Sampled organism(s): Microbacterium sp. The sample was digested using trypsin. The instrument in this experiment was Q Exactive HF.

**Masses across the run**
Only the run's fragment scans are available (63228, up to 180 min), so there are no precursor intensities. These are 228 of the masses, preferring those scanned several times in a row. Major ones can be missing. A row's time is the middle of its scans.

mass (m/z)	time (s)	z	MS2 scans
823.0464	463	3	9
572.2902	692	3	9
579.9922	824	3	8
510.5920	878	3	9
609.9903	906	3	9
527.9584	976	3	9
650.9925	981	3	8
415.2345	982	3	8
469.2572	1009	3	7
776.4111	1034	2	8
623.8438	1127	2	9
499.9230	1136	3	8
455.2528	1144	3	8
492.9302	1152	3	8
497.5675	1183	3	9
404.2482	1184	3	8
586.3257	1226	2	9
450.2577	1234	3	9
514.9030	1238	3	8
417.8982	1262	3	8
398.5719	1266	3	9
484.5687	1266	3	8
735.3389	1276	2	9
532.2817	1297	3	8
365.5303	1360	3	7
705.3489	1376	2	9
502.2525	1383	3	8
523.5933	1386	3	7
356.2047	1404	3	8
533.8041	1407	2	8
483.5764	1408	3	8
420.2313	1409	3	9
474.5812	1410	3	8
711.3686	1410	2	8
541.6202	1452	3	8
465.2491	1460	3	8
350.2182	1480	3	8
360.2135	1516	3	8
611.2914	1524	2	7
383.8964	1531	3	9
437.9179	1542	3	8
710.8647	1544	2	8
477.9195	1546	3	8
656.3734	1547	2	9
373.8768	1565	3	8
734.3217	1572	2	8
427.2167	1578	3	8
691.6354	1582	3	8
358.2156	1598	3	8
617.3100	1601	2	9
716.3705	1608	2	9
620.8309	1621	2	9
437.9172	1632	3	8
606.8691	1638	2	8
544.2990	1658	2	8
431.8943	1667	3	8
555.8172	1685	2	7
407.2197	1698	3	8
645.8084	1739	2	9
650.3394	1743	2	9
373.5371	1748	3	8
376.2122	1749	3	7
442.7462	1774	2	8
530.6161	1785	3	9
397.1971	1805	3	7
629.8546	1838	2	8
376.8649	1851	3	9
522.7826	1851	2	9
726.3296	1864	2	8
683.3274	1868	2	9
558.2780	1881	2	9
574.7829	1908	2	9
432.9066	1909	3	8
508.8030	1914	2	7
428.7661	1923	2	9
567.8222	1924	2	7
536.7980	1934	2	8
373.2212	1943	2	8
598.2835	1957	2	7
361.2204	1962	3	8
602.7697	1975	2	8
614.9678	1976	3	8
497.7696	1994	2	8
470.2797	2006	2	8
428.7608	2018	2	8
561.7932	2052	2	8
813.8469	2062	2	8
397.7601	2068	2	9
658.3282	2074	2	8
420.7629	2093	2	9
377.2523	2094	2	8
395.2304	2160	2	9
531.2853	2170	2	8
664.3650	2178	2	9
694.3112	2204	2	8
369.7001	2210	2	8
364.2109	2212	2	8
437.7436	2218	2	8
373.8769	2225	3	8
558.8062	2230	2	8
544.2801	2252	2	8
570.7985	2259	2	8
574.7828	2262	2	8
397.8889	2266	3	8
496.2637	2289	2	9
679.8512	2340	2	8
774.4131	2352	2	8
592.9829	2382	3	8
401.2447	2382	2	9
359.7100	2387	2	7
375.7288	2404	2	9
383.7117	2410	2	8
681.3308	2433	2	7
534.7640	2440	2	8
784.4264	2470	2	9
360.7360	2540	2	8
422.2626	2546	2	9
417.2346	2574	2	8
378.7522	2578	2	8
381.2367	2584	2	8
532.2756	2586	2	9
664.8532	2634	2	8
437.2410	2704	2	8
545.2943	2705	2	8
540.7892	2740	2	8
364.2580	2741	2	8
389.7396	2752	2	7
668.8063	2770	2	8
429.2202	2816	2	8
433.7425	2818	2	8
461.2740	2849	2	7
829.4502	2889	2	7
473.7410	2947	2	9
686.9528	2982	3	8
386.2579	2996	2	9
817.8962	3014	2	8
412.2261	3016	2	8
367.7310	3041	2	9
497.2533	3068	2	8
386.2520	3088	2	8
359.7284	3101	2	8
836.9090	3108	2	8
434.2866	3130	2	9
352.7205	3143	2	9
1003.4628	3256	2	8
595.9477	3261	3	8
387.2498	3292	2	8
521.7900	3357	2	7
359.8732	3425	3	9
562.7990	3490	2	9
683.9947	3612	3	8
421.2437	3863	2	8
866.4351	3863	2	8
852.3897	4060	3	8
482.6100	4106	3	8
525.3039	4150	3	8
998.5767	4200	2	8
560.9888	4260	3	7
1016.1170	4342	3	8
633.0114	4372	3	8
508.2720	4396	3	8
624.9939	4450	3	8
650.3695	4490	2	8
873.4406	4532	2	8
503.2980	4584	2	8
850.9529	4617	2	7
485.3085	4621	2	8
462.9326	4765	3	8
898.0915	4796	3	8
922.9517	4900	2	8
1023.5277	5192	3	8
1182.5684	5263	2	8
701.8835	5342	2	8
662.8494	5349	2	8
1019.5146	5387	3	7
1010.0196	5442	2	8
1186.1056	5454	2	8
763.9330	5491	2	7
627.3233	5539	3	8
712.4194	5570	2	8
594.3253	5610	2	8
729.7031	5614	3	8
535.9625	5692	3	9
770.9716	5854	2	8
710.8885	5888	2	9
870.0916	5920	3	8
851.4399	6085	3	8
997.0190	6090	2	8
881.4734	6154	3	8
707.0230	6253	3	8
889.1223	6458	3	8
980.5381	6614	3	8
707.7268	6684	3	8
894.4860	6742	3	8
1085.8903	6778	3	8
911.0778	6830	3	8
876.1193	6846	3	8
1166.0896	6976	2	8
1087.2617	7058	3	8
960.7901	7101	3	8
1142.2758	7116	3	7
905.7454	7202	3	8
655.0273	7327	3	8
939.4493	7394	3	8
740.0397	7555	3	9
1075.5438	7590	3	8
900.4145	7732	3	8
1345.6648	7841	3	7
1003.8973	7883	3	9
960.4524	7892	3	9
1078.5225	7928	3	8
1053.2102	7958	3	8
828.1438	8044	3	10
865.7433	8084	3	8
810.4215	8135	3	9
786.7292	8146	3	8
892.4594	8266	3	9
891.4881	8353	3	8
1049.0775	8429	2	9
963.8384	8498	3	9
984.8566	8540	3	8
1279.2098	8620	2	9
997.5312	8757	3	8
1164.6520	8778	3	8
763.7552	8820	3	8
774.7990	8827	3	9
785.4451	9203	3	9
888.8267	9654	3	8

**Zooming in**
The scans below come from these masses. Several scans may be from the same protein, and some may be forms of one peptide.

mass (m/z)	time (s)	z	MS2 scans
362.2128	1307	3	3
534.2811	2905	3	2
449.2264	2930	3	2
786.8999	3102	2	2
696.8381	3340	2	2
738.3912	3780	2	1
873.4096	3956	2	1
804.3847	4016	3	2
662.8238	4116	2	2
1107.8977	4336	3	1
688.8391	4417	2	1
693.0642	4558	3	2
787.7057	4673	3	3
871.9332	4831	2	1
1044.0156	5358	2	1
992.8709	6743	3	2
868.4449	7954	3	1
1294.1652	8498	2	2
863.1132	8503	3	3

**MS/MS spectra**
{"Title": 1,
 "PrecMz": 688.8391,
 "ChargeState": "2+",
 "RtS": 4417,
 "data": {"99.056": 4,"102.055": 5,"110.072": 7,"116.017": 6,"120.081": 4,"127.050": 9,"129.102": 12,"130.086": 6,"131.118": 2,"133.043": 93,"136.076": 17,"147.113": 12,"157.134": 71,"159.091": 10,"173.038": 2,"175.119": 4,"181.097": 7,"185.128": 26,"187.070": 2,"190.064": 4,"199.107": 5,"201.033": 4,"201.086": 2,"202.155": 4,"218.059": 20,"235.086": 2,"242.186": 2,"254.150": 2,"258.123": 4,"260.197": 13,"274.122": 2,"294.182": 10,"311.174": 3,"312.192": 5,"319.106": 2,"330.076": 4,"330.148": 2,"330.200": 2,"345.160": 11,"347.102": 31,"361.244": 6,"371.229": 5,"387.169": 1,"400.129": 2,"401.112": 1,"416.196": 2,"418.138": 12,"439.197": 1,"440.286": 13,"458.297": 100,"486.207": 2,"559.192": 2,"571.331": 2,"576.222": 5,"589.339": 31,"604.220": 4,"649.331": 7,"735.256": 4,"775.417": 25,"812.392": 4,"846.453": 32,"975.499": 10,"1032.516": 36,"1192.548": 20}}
Sequence: ALC[Carbamidomethyl]GEAWMPTLK (near certain, 99%)
Protein: Glycoside hydrolase family 13 protein (F6W70_11525, A0AAD3ZY46, Microbacterium maritypicum)
Ions assigned: 458.297 = y4; 133.043 = C(cam) immonium; 157.134 = a2; 1032.516 = y9; 846.453 = y7; 347.102 = int. C[Carbamidomethyl]GE; 589.339 = y5; 185.128 = b2; 775.417 = y6; 218.059 = int. C[Carbamidomethyl]G; 1192.548 = y10; 260.197 = y2; 440.286 = y4-18; 418.138 = int. C[Carbamidomethyl]GEA; 129.102 = y1-18; 147.113 = y1; 345.160 = b3; 159.091 = W immonium; 975.499 = y8; 294.182 = int. PTL-18; 181.097 = int. PT-18; 130.086 = y1-17; 361.244 = y3; 102.055 = E immonium; 312.192 = int. PTL; 199.107 = int. PT; 258.123 = int. AW; 190.064 = int. C[Carbamidomethyl]G-28; 274.122 = int. LC[Carbamidomethyl]; 242.186 = y2-18; 571.331 = y5-18; 201.086 = int. EA; 187.070 = int. GE; 330.148 = int. MPT; 387.169 = int. EAW

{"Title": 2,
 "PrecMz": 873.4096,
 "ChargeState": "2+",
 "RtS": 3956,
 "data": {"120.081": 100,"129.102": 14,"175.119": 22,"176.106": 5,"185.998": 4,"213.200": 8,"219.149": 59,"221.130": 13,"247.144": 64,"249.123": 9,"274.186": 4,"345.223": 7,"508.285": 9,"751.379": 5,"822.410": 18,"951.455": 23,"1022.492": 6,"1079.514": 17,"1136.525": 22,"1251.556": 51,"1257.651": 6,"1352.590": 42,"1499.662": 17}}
Sequence: unassigned

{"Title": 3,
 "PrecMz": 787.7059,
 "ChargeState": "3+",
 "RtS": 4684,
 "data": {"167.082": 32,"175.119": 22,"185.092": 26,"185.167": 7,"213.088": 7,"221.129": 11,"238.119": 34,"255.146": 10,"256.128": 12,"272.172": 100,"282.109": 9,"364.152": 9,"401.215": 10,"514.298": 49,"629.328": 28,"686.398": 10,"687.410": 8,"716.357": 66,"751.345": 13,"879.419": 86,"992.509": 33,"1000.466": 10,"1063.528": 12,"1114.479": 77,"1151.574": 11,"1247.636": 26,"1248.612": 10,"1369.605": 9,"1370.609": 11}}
Sequence: SRDQYTFTDPSALYSDIEPR (near certain, 99%)
Ions assigned: 272.172 = y2; 879.419 = y7; 1114.479 = b9; 716.357 = y6; 514.298 = y4; 238.119 = int. PSA-18; 992.509 = y8; 167.082 = int. PS-18; 629.328 = y5; 1247.636 = y11; 185.092 = int. PS; 175.119 = y1; 751.345 = b6; 256.128 = int. PSA; 1063.528 = y9; 1370.609 = b12 M+1; 255.146 = y2-17; 401.215 = y3; 364.152 = int. FTD; 1369.605 = b12; 213.088 = int. DP

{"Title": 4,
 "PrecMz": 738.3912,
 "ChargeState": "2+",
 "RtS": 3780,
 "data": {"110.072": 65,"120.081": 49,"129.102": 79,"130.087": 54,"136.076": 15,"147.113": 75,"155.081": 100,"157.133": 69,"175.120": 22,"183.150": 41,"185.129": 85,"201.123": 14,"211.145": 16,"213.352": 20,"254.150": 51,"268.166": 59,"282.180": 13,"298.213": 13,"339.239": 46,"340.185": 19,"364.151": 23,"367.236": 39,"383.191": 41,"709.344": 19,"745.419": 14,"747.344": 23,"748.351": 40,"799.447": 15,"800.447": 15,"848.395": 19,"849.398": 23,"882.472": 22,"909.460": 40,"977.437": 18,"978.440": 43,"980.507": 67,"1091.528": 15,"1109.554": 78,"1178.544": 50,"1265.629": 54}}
Sequence: LPGVEATVNFATEK (near certain, 99%)
Protein: Cation-transporting P-type ATPase B (F6W70_17550, A0AAD3X007, Microbacterium maritypicum)
Ions assigned: 129.102 = y1-18; 1109.554 = y10; 147.113 = y1; 980.507 = y9; 268.166 = b3; 130.087 = y1-17; 1265.629 = y12; 254.150 = int. PGV; 120.081 = F immonium; 339.239 = a4; 383.191 = int. PGVE; 183.150 = a2; 909.460 = y8; 367.236 = b4; 709.344 = y6; 211.145 = b2; 1091.528 = y10-18

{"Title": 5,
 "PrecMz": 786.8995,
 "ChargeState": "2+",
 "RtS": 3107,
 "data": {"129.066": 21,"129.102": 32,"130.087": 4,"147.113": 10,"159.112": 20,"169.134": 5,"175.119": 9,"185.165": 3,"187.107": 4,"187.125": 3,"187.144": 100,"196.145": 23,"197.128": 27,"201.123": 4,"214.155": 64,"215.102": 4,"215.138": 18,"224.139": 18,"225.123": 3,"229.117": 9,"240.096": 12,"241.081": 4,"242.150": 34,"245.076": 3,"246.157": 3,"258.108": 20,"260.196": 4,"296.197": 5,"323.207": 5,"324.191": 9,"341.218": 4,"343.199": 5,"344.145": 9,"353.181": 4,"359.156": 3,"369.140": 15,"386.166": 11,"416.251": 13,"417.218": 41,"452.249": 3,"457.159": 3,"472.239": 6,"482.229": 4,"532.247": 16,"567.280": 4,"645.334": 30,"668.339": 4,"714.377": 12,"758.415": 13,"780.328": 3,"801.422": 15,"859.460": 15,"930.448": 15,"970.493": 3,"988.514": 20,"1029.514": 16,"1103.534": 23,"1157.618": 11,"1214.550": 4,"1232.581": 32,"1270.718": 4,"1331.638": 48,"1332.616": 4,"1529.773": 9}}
Sequence: QIVEDETILDGNAR (near certain, 99%)
Protein: Glutamate decarboxylase (F6W70_06305, A0AAD3X4B0, Microbacterium maritypicum)
Ions assigned: 187.144 = int. TI-28; 214.155 = a2; 1331.638 = y12; 417.218 = y4; 242.150 = b2; 1232.581 = y11; 645.334 = y6; 197.128 = int. TI-18; 1103.534 = y10; 988.514 = y9; 215.138 = int. TI; 224.139 = b2-18; 532.247 = y5; 859.460 = y8; 758.415 = y7; 229.117 = int. VE; 324.191 = b3-17; 344.145 = int. VED; 175.119 = y1; 323.207 = b3-18; 341.218 = b3; 1214.550 = y11-18; 567.280 = b5-18; 201.123 = int. VE-28; 245.076 = int. ED; 452.249 = b4-18; 225.123 = b2-17; 970.493 = y9-18; 246.157 = y2

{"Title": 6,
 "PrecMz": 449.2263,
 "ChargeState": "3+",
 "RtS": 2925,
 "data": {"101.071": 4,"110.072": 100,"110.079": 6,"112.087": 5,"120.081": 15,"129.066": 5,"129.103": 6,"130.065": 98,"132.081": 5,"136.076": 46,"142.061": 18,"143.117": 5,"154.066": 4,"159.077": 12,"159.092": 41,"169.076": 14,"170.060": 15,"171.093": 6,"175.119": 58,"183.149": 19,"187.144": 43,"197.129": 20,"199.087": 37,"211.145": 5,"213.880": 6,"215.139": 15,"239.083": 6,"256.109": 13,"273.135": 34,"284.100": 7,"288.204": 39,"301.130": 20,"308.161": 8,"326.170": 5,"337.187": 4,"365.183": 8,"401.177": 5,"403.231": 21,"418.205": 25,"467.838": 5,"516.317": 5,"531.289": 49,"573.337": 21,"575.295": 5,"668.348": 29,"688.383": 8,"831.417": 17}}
Sequence: NWTLYHLQDR (near certain, 99%)
Protein: Glutamate decarboxylase (F6W70_06305, A0AAD3X4B0, Microbacterium maritypicum)
Ions assigned: 110.072 = H immonium; 175.119 = y1; 531.289 = y4; 136.076 = Y immonium; 187.144 = int. TL-28; 159.092 = W immonium; 273.135 = a2; 668.348 = y5; 418.205 = y3; 197.129 = int. TL-18; 301.130 = b2; 831.417 = y6; 215.139 = int. TL; 284.100 = b2-17; 112.087 = R-17 immonium; 401.177 = y3-17; 101.071 = Q immonium

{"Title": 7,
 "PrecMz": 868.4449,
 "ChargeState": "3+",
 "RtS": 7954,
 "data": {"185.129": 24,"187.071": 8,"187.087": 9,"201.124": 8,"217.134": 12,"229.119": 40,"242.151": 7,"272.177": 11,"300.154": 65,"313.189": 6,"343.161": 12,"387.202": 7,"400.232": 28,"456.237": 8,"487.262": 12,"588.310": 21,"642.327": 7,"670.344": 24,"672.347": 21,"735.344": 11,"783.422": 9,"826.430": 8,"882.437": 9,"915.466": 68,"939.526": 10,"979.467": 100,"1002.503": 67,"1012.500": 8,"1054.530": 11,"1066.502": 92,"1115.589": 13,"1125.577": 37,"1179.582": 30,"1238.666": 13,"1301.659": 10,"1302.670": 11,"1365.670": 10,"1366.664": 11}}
Sequence: LDALQELGVDAIWLSPFM[Oxidation]TSPQR (near certain, 99%)
Protein: Glycoside hydrolase family 13 protein (F6W70_11525, A0AAD3ZY46, Microbacterium maritypicum)
Ions assigned: 979.467 = y8; 1066.502 = y9; 915.466 = y8-64; 1002.503 = y9-64; 300.154 = b3; 229.119 = b2; 1125.577 = b11; 1179.582 = y10; 400.232 = y3; 670.344 = b6; 185.129 = int. AL; 588.310 = y5; 1238.666 = b12; 1115.589 = y10-64; 487.262 = y4; 343.161 = int. GVDA; 1366.664 = y11 M+1; 735.344 = y6; 1302.670 = y11-64 M+1; 1054.530 = b10; 1365.670 = y11; 1301.659 = y11-64; 939.526 = b9; 783.422 = b7; 882.437 = y15^2; 201.124 = a2; 187.071 = int. DA; 242.151 = int. LQ; 387.202 = int. WLS; 313.189 = int. ALQ

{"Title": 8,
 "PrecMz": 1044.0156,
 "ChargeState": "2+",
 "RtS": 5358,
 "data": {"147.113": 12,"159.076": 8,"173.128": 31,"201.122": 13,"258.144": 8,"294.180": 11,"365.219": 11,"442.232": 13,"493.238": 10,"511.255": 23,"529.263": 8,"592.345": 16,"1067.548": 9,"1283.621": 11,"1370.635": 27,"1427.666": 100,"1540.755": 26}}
Sequence: SIGTSTIGSSEAC[Carbamidomethyl]MLGGLAFK (near certain, 99%)
Protein: Glutamate decarboxylase (F6W70_06305, A0AAD3X4B0, Microbacterium maritypicum)
Ions assigned: 1427.666 = y14; 173.128 = a2; 1370.635 = y13; 1540.755 = y15; 592.345 = y6; 201.122 = b2; 147.113 = y1; 1283.621 = y12; 365.219 = y3; 294.180 = y2; 1067.548 = y10; 159.076 = int. GT; 529.263 = b6-18; 258.144 = b3

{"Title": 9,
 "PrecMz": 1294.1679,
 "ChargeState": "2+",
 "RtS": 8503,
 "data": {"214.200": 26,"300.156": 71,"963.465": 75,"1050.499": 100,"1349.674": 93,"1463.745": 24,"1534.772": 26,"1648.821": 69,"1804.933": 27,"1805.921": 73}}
Relative to scan 7, the neutral mass is about 15.99 Da lighter. Shared peaks include scan 7's b3. Shifted by that mass: scan 7's y8 to 963.465, y9 to 1050.499, y11 to 1349.674.
Sequence: LDALQELGVDAIWLSPFMTSPQR (very likely, 90%)
Protein: Glycoside hydrolase family 13 protein (F6W70_11525, A0AAD3ZY46, Microbacterium maritypicum)
Ions assigned: 1050.499 = y9; 1349.674 = y11; 963.465 = y8; 300.156 = b3; 1648.821 = y14; 1804.933 = y16

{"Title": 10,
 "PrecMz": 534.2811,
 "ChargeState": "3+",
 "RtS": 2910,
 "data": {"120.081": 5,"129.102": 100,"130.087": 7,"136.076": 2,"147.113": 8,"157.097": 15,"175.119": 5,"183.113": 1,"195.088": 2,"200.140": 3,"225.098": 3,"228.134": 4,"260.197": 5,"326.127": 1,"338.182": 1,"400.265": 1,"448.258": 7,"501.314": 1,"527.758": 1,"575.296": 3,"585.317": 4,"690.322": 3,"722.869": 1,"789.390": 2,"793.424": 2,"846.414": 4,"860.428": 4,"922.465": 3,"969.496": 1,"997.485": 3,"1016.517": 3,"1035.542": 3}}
Sequence: GVDGFRVDVAHGMIK (very likely, 90%)
Protein: Glycoside hydrolase family 13 protein (F6W70_11525, A0AAD3ZY46, Microbacterium maritypicum)
Ions assigned: 129.102 = a2; 157.097 = b2; 147.113 = y1; 130.087 = y1-17; 448.258 = y4; 260.197 = y2; 120.081 = F immonium; 846.414 = b8; 585.317 = y5; 1016.517 = b10; 195.088 = int. HG; 326.127 = int. HGM; 722.869 = y13^2

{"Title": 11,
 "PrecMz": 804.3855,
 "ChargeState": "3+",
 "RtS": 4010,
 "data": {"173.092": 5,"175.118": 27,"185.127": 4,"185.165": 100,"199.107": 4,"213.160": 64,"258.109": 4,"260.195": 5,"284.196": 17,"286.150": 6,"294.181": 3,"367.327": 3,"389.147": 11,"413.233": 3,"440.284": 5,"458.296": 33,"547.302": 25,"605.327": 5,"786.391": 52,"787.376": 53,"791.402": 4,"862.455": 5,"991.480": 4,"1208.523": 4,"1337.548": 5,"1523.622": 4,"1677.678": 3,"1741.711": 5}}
Sequence: VLAEYDGDRALC[Carbamidomethyl]GEAWM[Oxidation]PTLK (near certain, 99%)
Protein: Glycoside hydrolase family 13 protein (F6W70_11525, A0AAD3ZY46, Microbacterium maritypicum)
Ions assigned: 185.165 = a2; 213.160 = b2; 458.296 = y4; 284.196 = b3; 862.455 = y7; 605.327 = y5; 260.195 = y2; 440.284 = y4-18; 991.480 = y8; 185.127 = int. LA; 791.402 = y6; 258.109 = int. GEA; 1208.523 = y10; 199.107 = int. PT; 413.233 = b4

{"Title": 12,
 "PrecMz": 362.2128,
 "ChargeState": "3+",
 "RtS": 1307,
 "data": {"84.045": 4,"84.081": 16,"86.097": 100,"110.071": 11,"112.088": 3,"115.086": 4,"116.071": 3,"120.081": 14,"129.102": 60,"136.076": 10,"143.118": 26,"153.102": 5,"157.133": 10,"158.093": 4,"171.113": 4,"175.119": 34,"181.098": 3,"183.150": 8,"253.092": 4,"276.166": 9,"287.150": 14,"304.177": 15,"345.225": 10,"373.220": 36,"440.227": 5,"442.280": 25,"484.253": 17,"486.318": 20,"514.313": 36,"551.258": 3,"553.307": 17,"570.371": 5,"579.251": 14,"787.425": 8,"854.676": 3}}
Sequence: FRPLPTPTR (near certain, 99%)
Protein: Cation-transporting P-type ATPase B (F6W70_17550, A0AAD3X007, Microbacterium maritypicum)
Ions assigned: 86.097 = L/I immonium; 373.220 = y3; 514.313 = b4; 175.119 = y1; 486.318 = a4; 553.307 = y5-18; 304.177 = b2; 287.150 = b2-17; 120.081 = F immonium; 276.166 = y2; 158.093 = y1-17; 112.088 = R-17 immonium

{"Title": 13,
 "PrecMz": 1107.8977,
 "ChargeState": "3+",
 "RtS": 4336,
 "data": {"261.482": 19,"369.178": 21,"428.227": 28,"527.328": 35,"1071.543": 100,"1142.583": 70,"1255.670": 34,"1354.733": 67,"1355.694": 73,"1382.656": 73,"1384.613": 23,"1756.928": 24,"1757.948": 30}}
Sequence: RGVDVDAHGGAEFAPGTAASVVLAGDETAAPAIAR at M+2 (toss-up, 60%)
Ions assigned: 1071.543 = y11; 1382.656 = b14; 1142.583 = y12; 1354.733 = y14; 527.328 = y5; 1255.670 = y13; 428.227 = b4

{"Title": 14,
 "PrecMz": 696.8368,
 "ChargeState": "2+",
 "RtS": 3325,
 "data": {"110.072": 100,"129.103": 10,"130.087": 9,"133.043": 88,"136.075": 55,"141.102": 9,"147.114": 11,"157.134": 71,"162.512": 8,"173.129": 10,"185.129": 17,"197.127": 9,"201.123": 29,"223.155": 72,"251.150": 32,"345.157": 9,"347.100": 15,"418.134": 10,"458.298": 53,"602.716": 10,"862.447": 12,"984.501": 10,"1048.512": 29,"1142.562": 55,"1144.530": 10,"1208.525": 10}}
Compared with scan 1, this peptide measures about 16.00 Da heavier. Shared peaks include scan 1's b2, b3, y1 and y4. Shifted by that mass: that scan's y7 to 862.447, y9 to 1048.512, y10 to 1208.525.
Sequence: ALC[Carbamidomethyl]GEAWM[Oxidation]PTLK (very likely, 90%)
Protein: Glycoside hydrolase family 13 protein (F6W70_11525, A0AAD3ZY46, Microbacterium maritypicum)
Ions assigned: 133.043 = C(cam) immonium; 157.134 = a2; 458.298 = y4; 1048.512 = y9; 185.129 = b2; 347.100 = int. C[Carbamidomethyl]GE; 862.447 = y7; 147.114 = y1; 129.103 = y1-18; 1208.525 = y10; 345.157 = b3; 130.087 = y1-17

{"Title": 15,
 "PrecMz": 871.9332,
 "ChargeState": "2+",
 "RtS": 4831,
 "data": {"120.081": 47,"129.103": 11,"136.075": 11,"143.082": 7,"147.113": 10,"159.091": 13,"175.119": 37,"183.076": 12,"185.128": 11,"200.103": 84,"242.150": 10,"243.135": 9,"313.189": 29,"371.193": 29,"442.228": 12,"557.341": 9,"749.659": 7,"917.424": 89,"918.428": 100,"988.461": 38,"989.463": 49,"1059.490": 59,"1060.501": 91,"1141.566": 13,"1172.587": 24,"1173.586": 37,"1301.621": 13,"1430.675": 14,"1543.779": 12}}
Sequence: AQLEQ[Deamidated]IAAPGSEWWR (very likely, 95%)
Protein: Glycoside hydrolase family 13 protein (F6W70_11525, A0AAD3ZY46, Microbacterium maritypicum)
Ions assigned: 918.428 = y7 M+1; 917.424 = y7; 200.103 = b2; 1059.490 = y9; 988.461 = y8; 175.119 = y1; 371.193 = int. QLE; 313.189 = b3; 1172.587 = y10; 1430.675 = y12; 159.091 = W immonium; 1301.621 = y11; 1543.779 = y13; 183.076 = b2-17; 442.228 = b4; 185.128 = int. IA; 242.150 = int. QL; 243.135 = int. LE; 143.082 = int. AA

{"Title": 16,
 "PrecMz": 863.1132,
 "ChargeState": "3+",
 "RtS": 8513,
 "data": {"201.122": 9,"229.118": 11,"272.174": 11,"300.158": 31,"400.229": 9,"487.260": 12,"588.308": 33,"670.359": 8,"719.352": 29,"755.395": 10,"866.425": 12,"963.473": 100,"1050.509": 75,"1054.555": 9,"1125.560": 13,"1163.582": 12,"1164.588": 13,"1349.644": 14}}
The same neutral mass as scan 9, in a different charge state and at about the same time. Recurring here: scan 9's b3, y8 and y9.
Sequence: LDALQELGVDAIWLSPFMTSPQR (near certain, 99%)
Protein: Glycoside hydrolase family 13 protein (F6W70_11525, A0AAD3ZY46, Microbacterium maritypicum)
Ions assigned: 963.473 = y8; 1050.509 = y9; 588.308 = y5; 300.158 = b3; 719.352 = y6; 1349.644 = y11; 1125.560 = b11; 1164.588 = y10 M+1; 487.260 = y4; 1163.582 = y10; 866.425 = y7; 229.118 = b2; 1054.555 = b10; 400.229 = y3; 201.122 = a2

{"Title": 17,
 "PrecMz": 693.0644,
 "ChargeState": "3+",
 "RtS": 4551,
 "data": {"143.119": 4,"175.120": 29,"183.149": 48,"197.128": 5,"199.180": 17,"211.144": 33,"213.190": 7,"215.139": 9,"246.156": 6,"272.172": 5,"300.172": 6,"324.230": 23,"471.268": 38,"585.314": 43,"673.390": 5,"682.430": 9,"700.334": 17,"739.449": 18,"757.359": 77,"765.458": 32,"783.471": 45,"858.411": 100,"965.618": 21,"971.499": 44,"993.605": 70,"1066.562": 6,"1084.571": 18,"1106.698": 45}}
Sequence: LRELGLTPILLTGDNPGAAR (near certain, 99%)
Protein: Cation-transporting P-type ATPase B (F6W70_17550, A0AAD3X007, Microbacterium maritypicum)
Ions assigned: 858.411 = y9; 757.359 = y8; 993.605 = b9; 183.149 = int. PI-28; 1106.698 = b10; 783.471 = b7; 971.499 = y10; 585.314 = y6; 471.268 = y5; 211.144 = int. PI; 765.458 = b7-18; 175.120 = y1; 324.230 = int. PIL; 965.618 = a9; 1084.571 = y11; 700.334 = y7; 682.430 = b6; 215.139 = int. LT; 246.156 = y2; 300.172 = y3-17; 1066.562 = y11-18; 197.128 = int. LT-18

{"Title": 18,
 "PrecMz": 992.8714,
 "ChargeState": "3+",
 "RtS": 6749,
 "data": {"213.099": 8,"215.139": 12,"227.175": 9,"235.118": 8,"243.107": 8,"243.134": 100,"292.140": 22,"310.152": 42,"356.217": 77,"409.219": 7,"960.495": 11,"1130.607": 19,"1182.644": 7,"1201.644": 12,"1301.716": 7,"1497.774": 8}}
Sequence: IELLPAGSPAAAFGAALVGASTTEKEIVPHG at M+2 (toss-up, 60%)
Ions assigned: 243.134 = b2; 356.217 = b3; 310.152 = y3; 292.140 = y3-18; 215.139 = a2; 227.175 = int. LL; 213.099 = y2; 235.118 = int. PH; 409.219 = y4

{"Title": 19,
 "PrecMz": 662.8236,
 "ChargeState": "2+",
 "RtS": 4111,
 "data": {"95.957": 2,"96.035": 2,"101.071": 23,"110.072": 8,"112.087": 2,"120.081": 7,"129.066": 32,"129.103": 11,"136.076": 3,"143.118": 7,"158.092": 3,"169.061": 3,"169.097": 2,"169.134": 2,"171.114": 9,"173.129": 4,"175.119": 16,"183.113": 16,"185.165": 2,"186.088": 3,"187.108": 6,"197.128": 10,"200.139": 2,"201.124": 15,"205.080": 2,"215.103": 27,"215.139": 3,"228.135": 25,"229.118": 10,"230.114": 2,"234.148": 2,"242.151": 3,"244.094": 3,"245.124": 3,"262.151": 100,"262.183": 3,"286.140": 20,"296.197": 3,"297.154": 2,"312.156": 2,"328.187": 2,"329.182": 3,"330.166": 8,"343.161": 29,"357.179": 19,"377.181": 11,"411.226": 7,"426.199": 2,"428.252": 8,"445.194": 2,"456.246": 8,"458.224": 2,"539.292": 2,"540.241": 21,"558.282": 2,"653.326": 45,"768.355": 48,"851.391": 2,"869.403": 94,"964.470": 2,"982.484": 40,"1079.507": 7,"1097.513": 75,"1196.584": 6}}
Sequence: GAVDLTDLYDSR (near certain, 99%)
Ions assigned: 262.151 = y2; 869.403 = y7; 1097.513 = y9; 768.355 = y6; 653.326 = y5; 982.484 = y8; 129.066 = b2; 343.161 = b4; 215.103 = int. VD; 228.135 = b3; 101.071 = a2; 540.241 = y4; 286.140 = int. AVD; 175.119 = y1; 201.124 = int. DL-28; 377.181 = y3; 229.118 = int. DL; 197.128 = int. LT-18; 171.114 = int. AV; 330.166 = int. DLT; 456.246 = b5; 428.252 = a5; 1079.507 = y9-18; 143.118 = int. AV-28; 1196.584 = y10; 187.108 = int. VD-28; 136.076 = Y immonium; 158.092 = y1-17; 245.124 = y2-17; 215.139 = int. LT; 112.087 = R-17 immonium; 426.199 = y7-18^2; 312.156 = int. DLT-18; 200.139 = a3; 851.391 = y7-18; 964.470 = y8-18; 328.187 = int. VDL; 445.194 = int. DLTD

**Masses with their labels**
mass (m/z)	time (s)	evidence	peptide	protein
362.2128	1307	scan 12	FRPLPTPTR	Cation-transporting P-type ATPase B (A0AAD3X007)
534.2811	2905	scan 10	GVDGFRVDVAHGMIK	Glycoside hydrolase family 13 protein (A0AAD3ZY46)
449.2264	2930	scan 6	NWTLYHLQDR	Glutamate decarboxylase (A0AAD3X4B0)
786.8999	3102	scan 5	QIVEDETILDGNAR	Glutamate decarboxylase (A0AAD3X4B0)
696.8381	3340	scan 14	ALC[Carbamidomethyl]GEAWM[Oxidation]PTLK	Glycoside hydrolase family 13 protein (A0AAD3ZY46)
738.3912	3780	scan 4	LPGVEATVNFATEK	Cation-transporting P-type ATPase B (A0AAD3X007)
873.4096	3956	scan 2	unknown	-
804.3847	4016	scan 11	VLAEYDGDRALC[Carbamidomethyl]GEAWM[Oxidation]PTLK	Glycoside hydrolase family 13 protein (A0AAD3ZY46)
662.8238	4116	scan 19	GAVDLTDLYDSR	-
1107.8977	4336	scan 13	RGVDVDAHGGAEFAPGTAASVVLAGDETAAPAIAR at M+2 (uncertain)	-
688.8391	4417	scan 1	ALC[Carbamidomethyl]GEAWMPTLK	Glycoside hydrolase family 13 protein (A0AAD3ZY46)
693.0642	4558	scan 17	LRELGLTPILLTGDNPGAAR	Cation-transporting P-type ATPase B (A0AAD3X007)
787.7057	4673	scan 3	SRDQYTFTDPSALYSDIEPR	-
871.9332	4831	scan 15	AQLEQ[Deamidated]IAAPGSEWWR	Glycoside hydrolase family 13 protein (A0AAD3ZY46)
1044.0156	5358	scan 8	SIGTSTIGSSEAC[Carbamidomethyl]MLGGLAFK	Glutamate decarboxylase (A0AAD3X4B0)
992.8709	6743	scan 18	IELLPAGSPAAAFGAALVGASTTEKEIVPHG at M+2 (uncertain)	-
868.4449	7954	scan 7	LDALQELGVDAIWLSPFM[Oxidation]TSPQR	Glycoside hydrolase family 13 protein (A0AAD3ZY46)
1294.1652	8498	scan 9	LDALQELGVDAIWLSPFMTSPQR	Glycoside hydrolase family 13 protein (A0AAD3ZY46)
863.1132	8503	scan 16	LDALQELGVDAIWLSPFMTSPQR	Glycoside hydrolase family 13 protein (A0AAD3ZY46)

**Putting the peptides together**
- Scans 1, 7, 9, 10, 11, 14, 15 and 16: 5 peptides of Glycoside hydrolase family 13 protein (F6W70_11525, A0AAD3ZY46, Microbacterium maritypicum). These scans cover residues 2-16, 46-68, 209-223 and 264-284 of its 556 residues.
- Scans 4, 12 and 17: 3 peptides of Cation-transporting P-type ATPase B (F6W70_17550, A0AAD3X007, Microbacterium maritypicum). These scans cover residues 29-42, 576-595 and 737-745 of its 759 residues.
- Scans 5, 6 and 8: 3 peptides of Glutamate decarboxylase (F6W70_06305, A0AAD3X4B0, Microbacterium maritypicum). These scans cover residues 44-57, 116-136 and 385-394 of its 462 residues.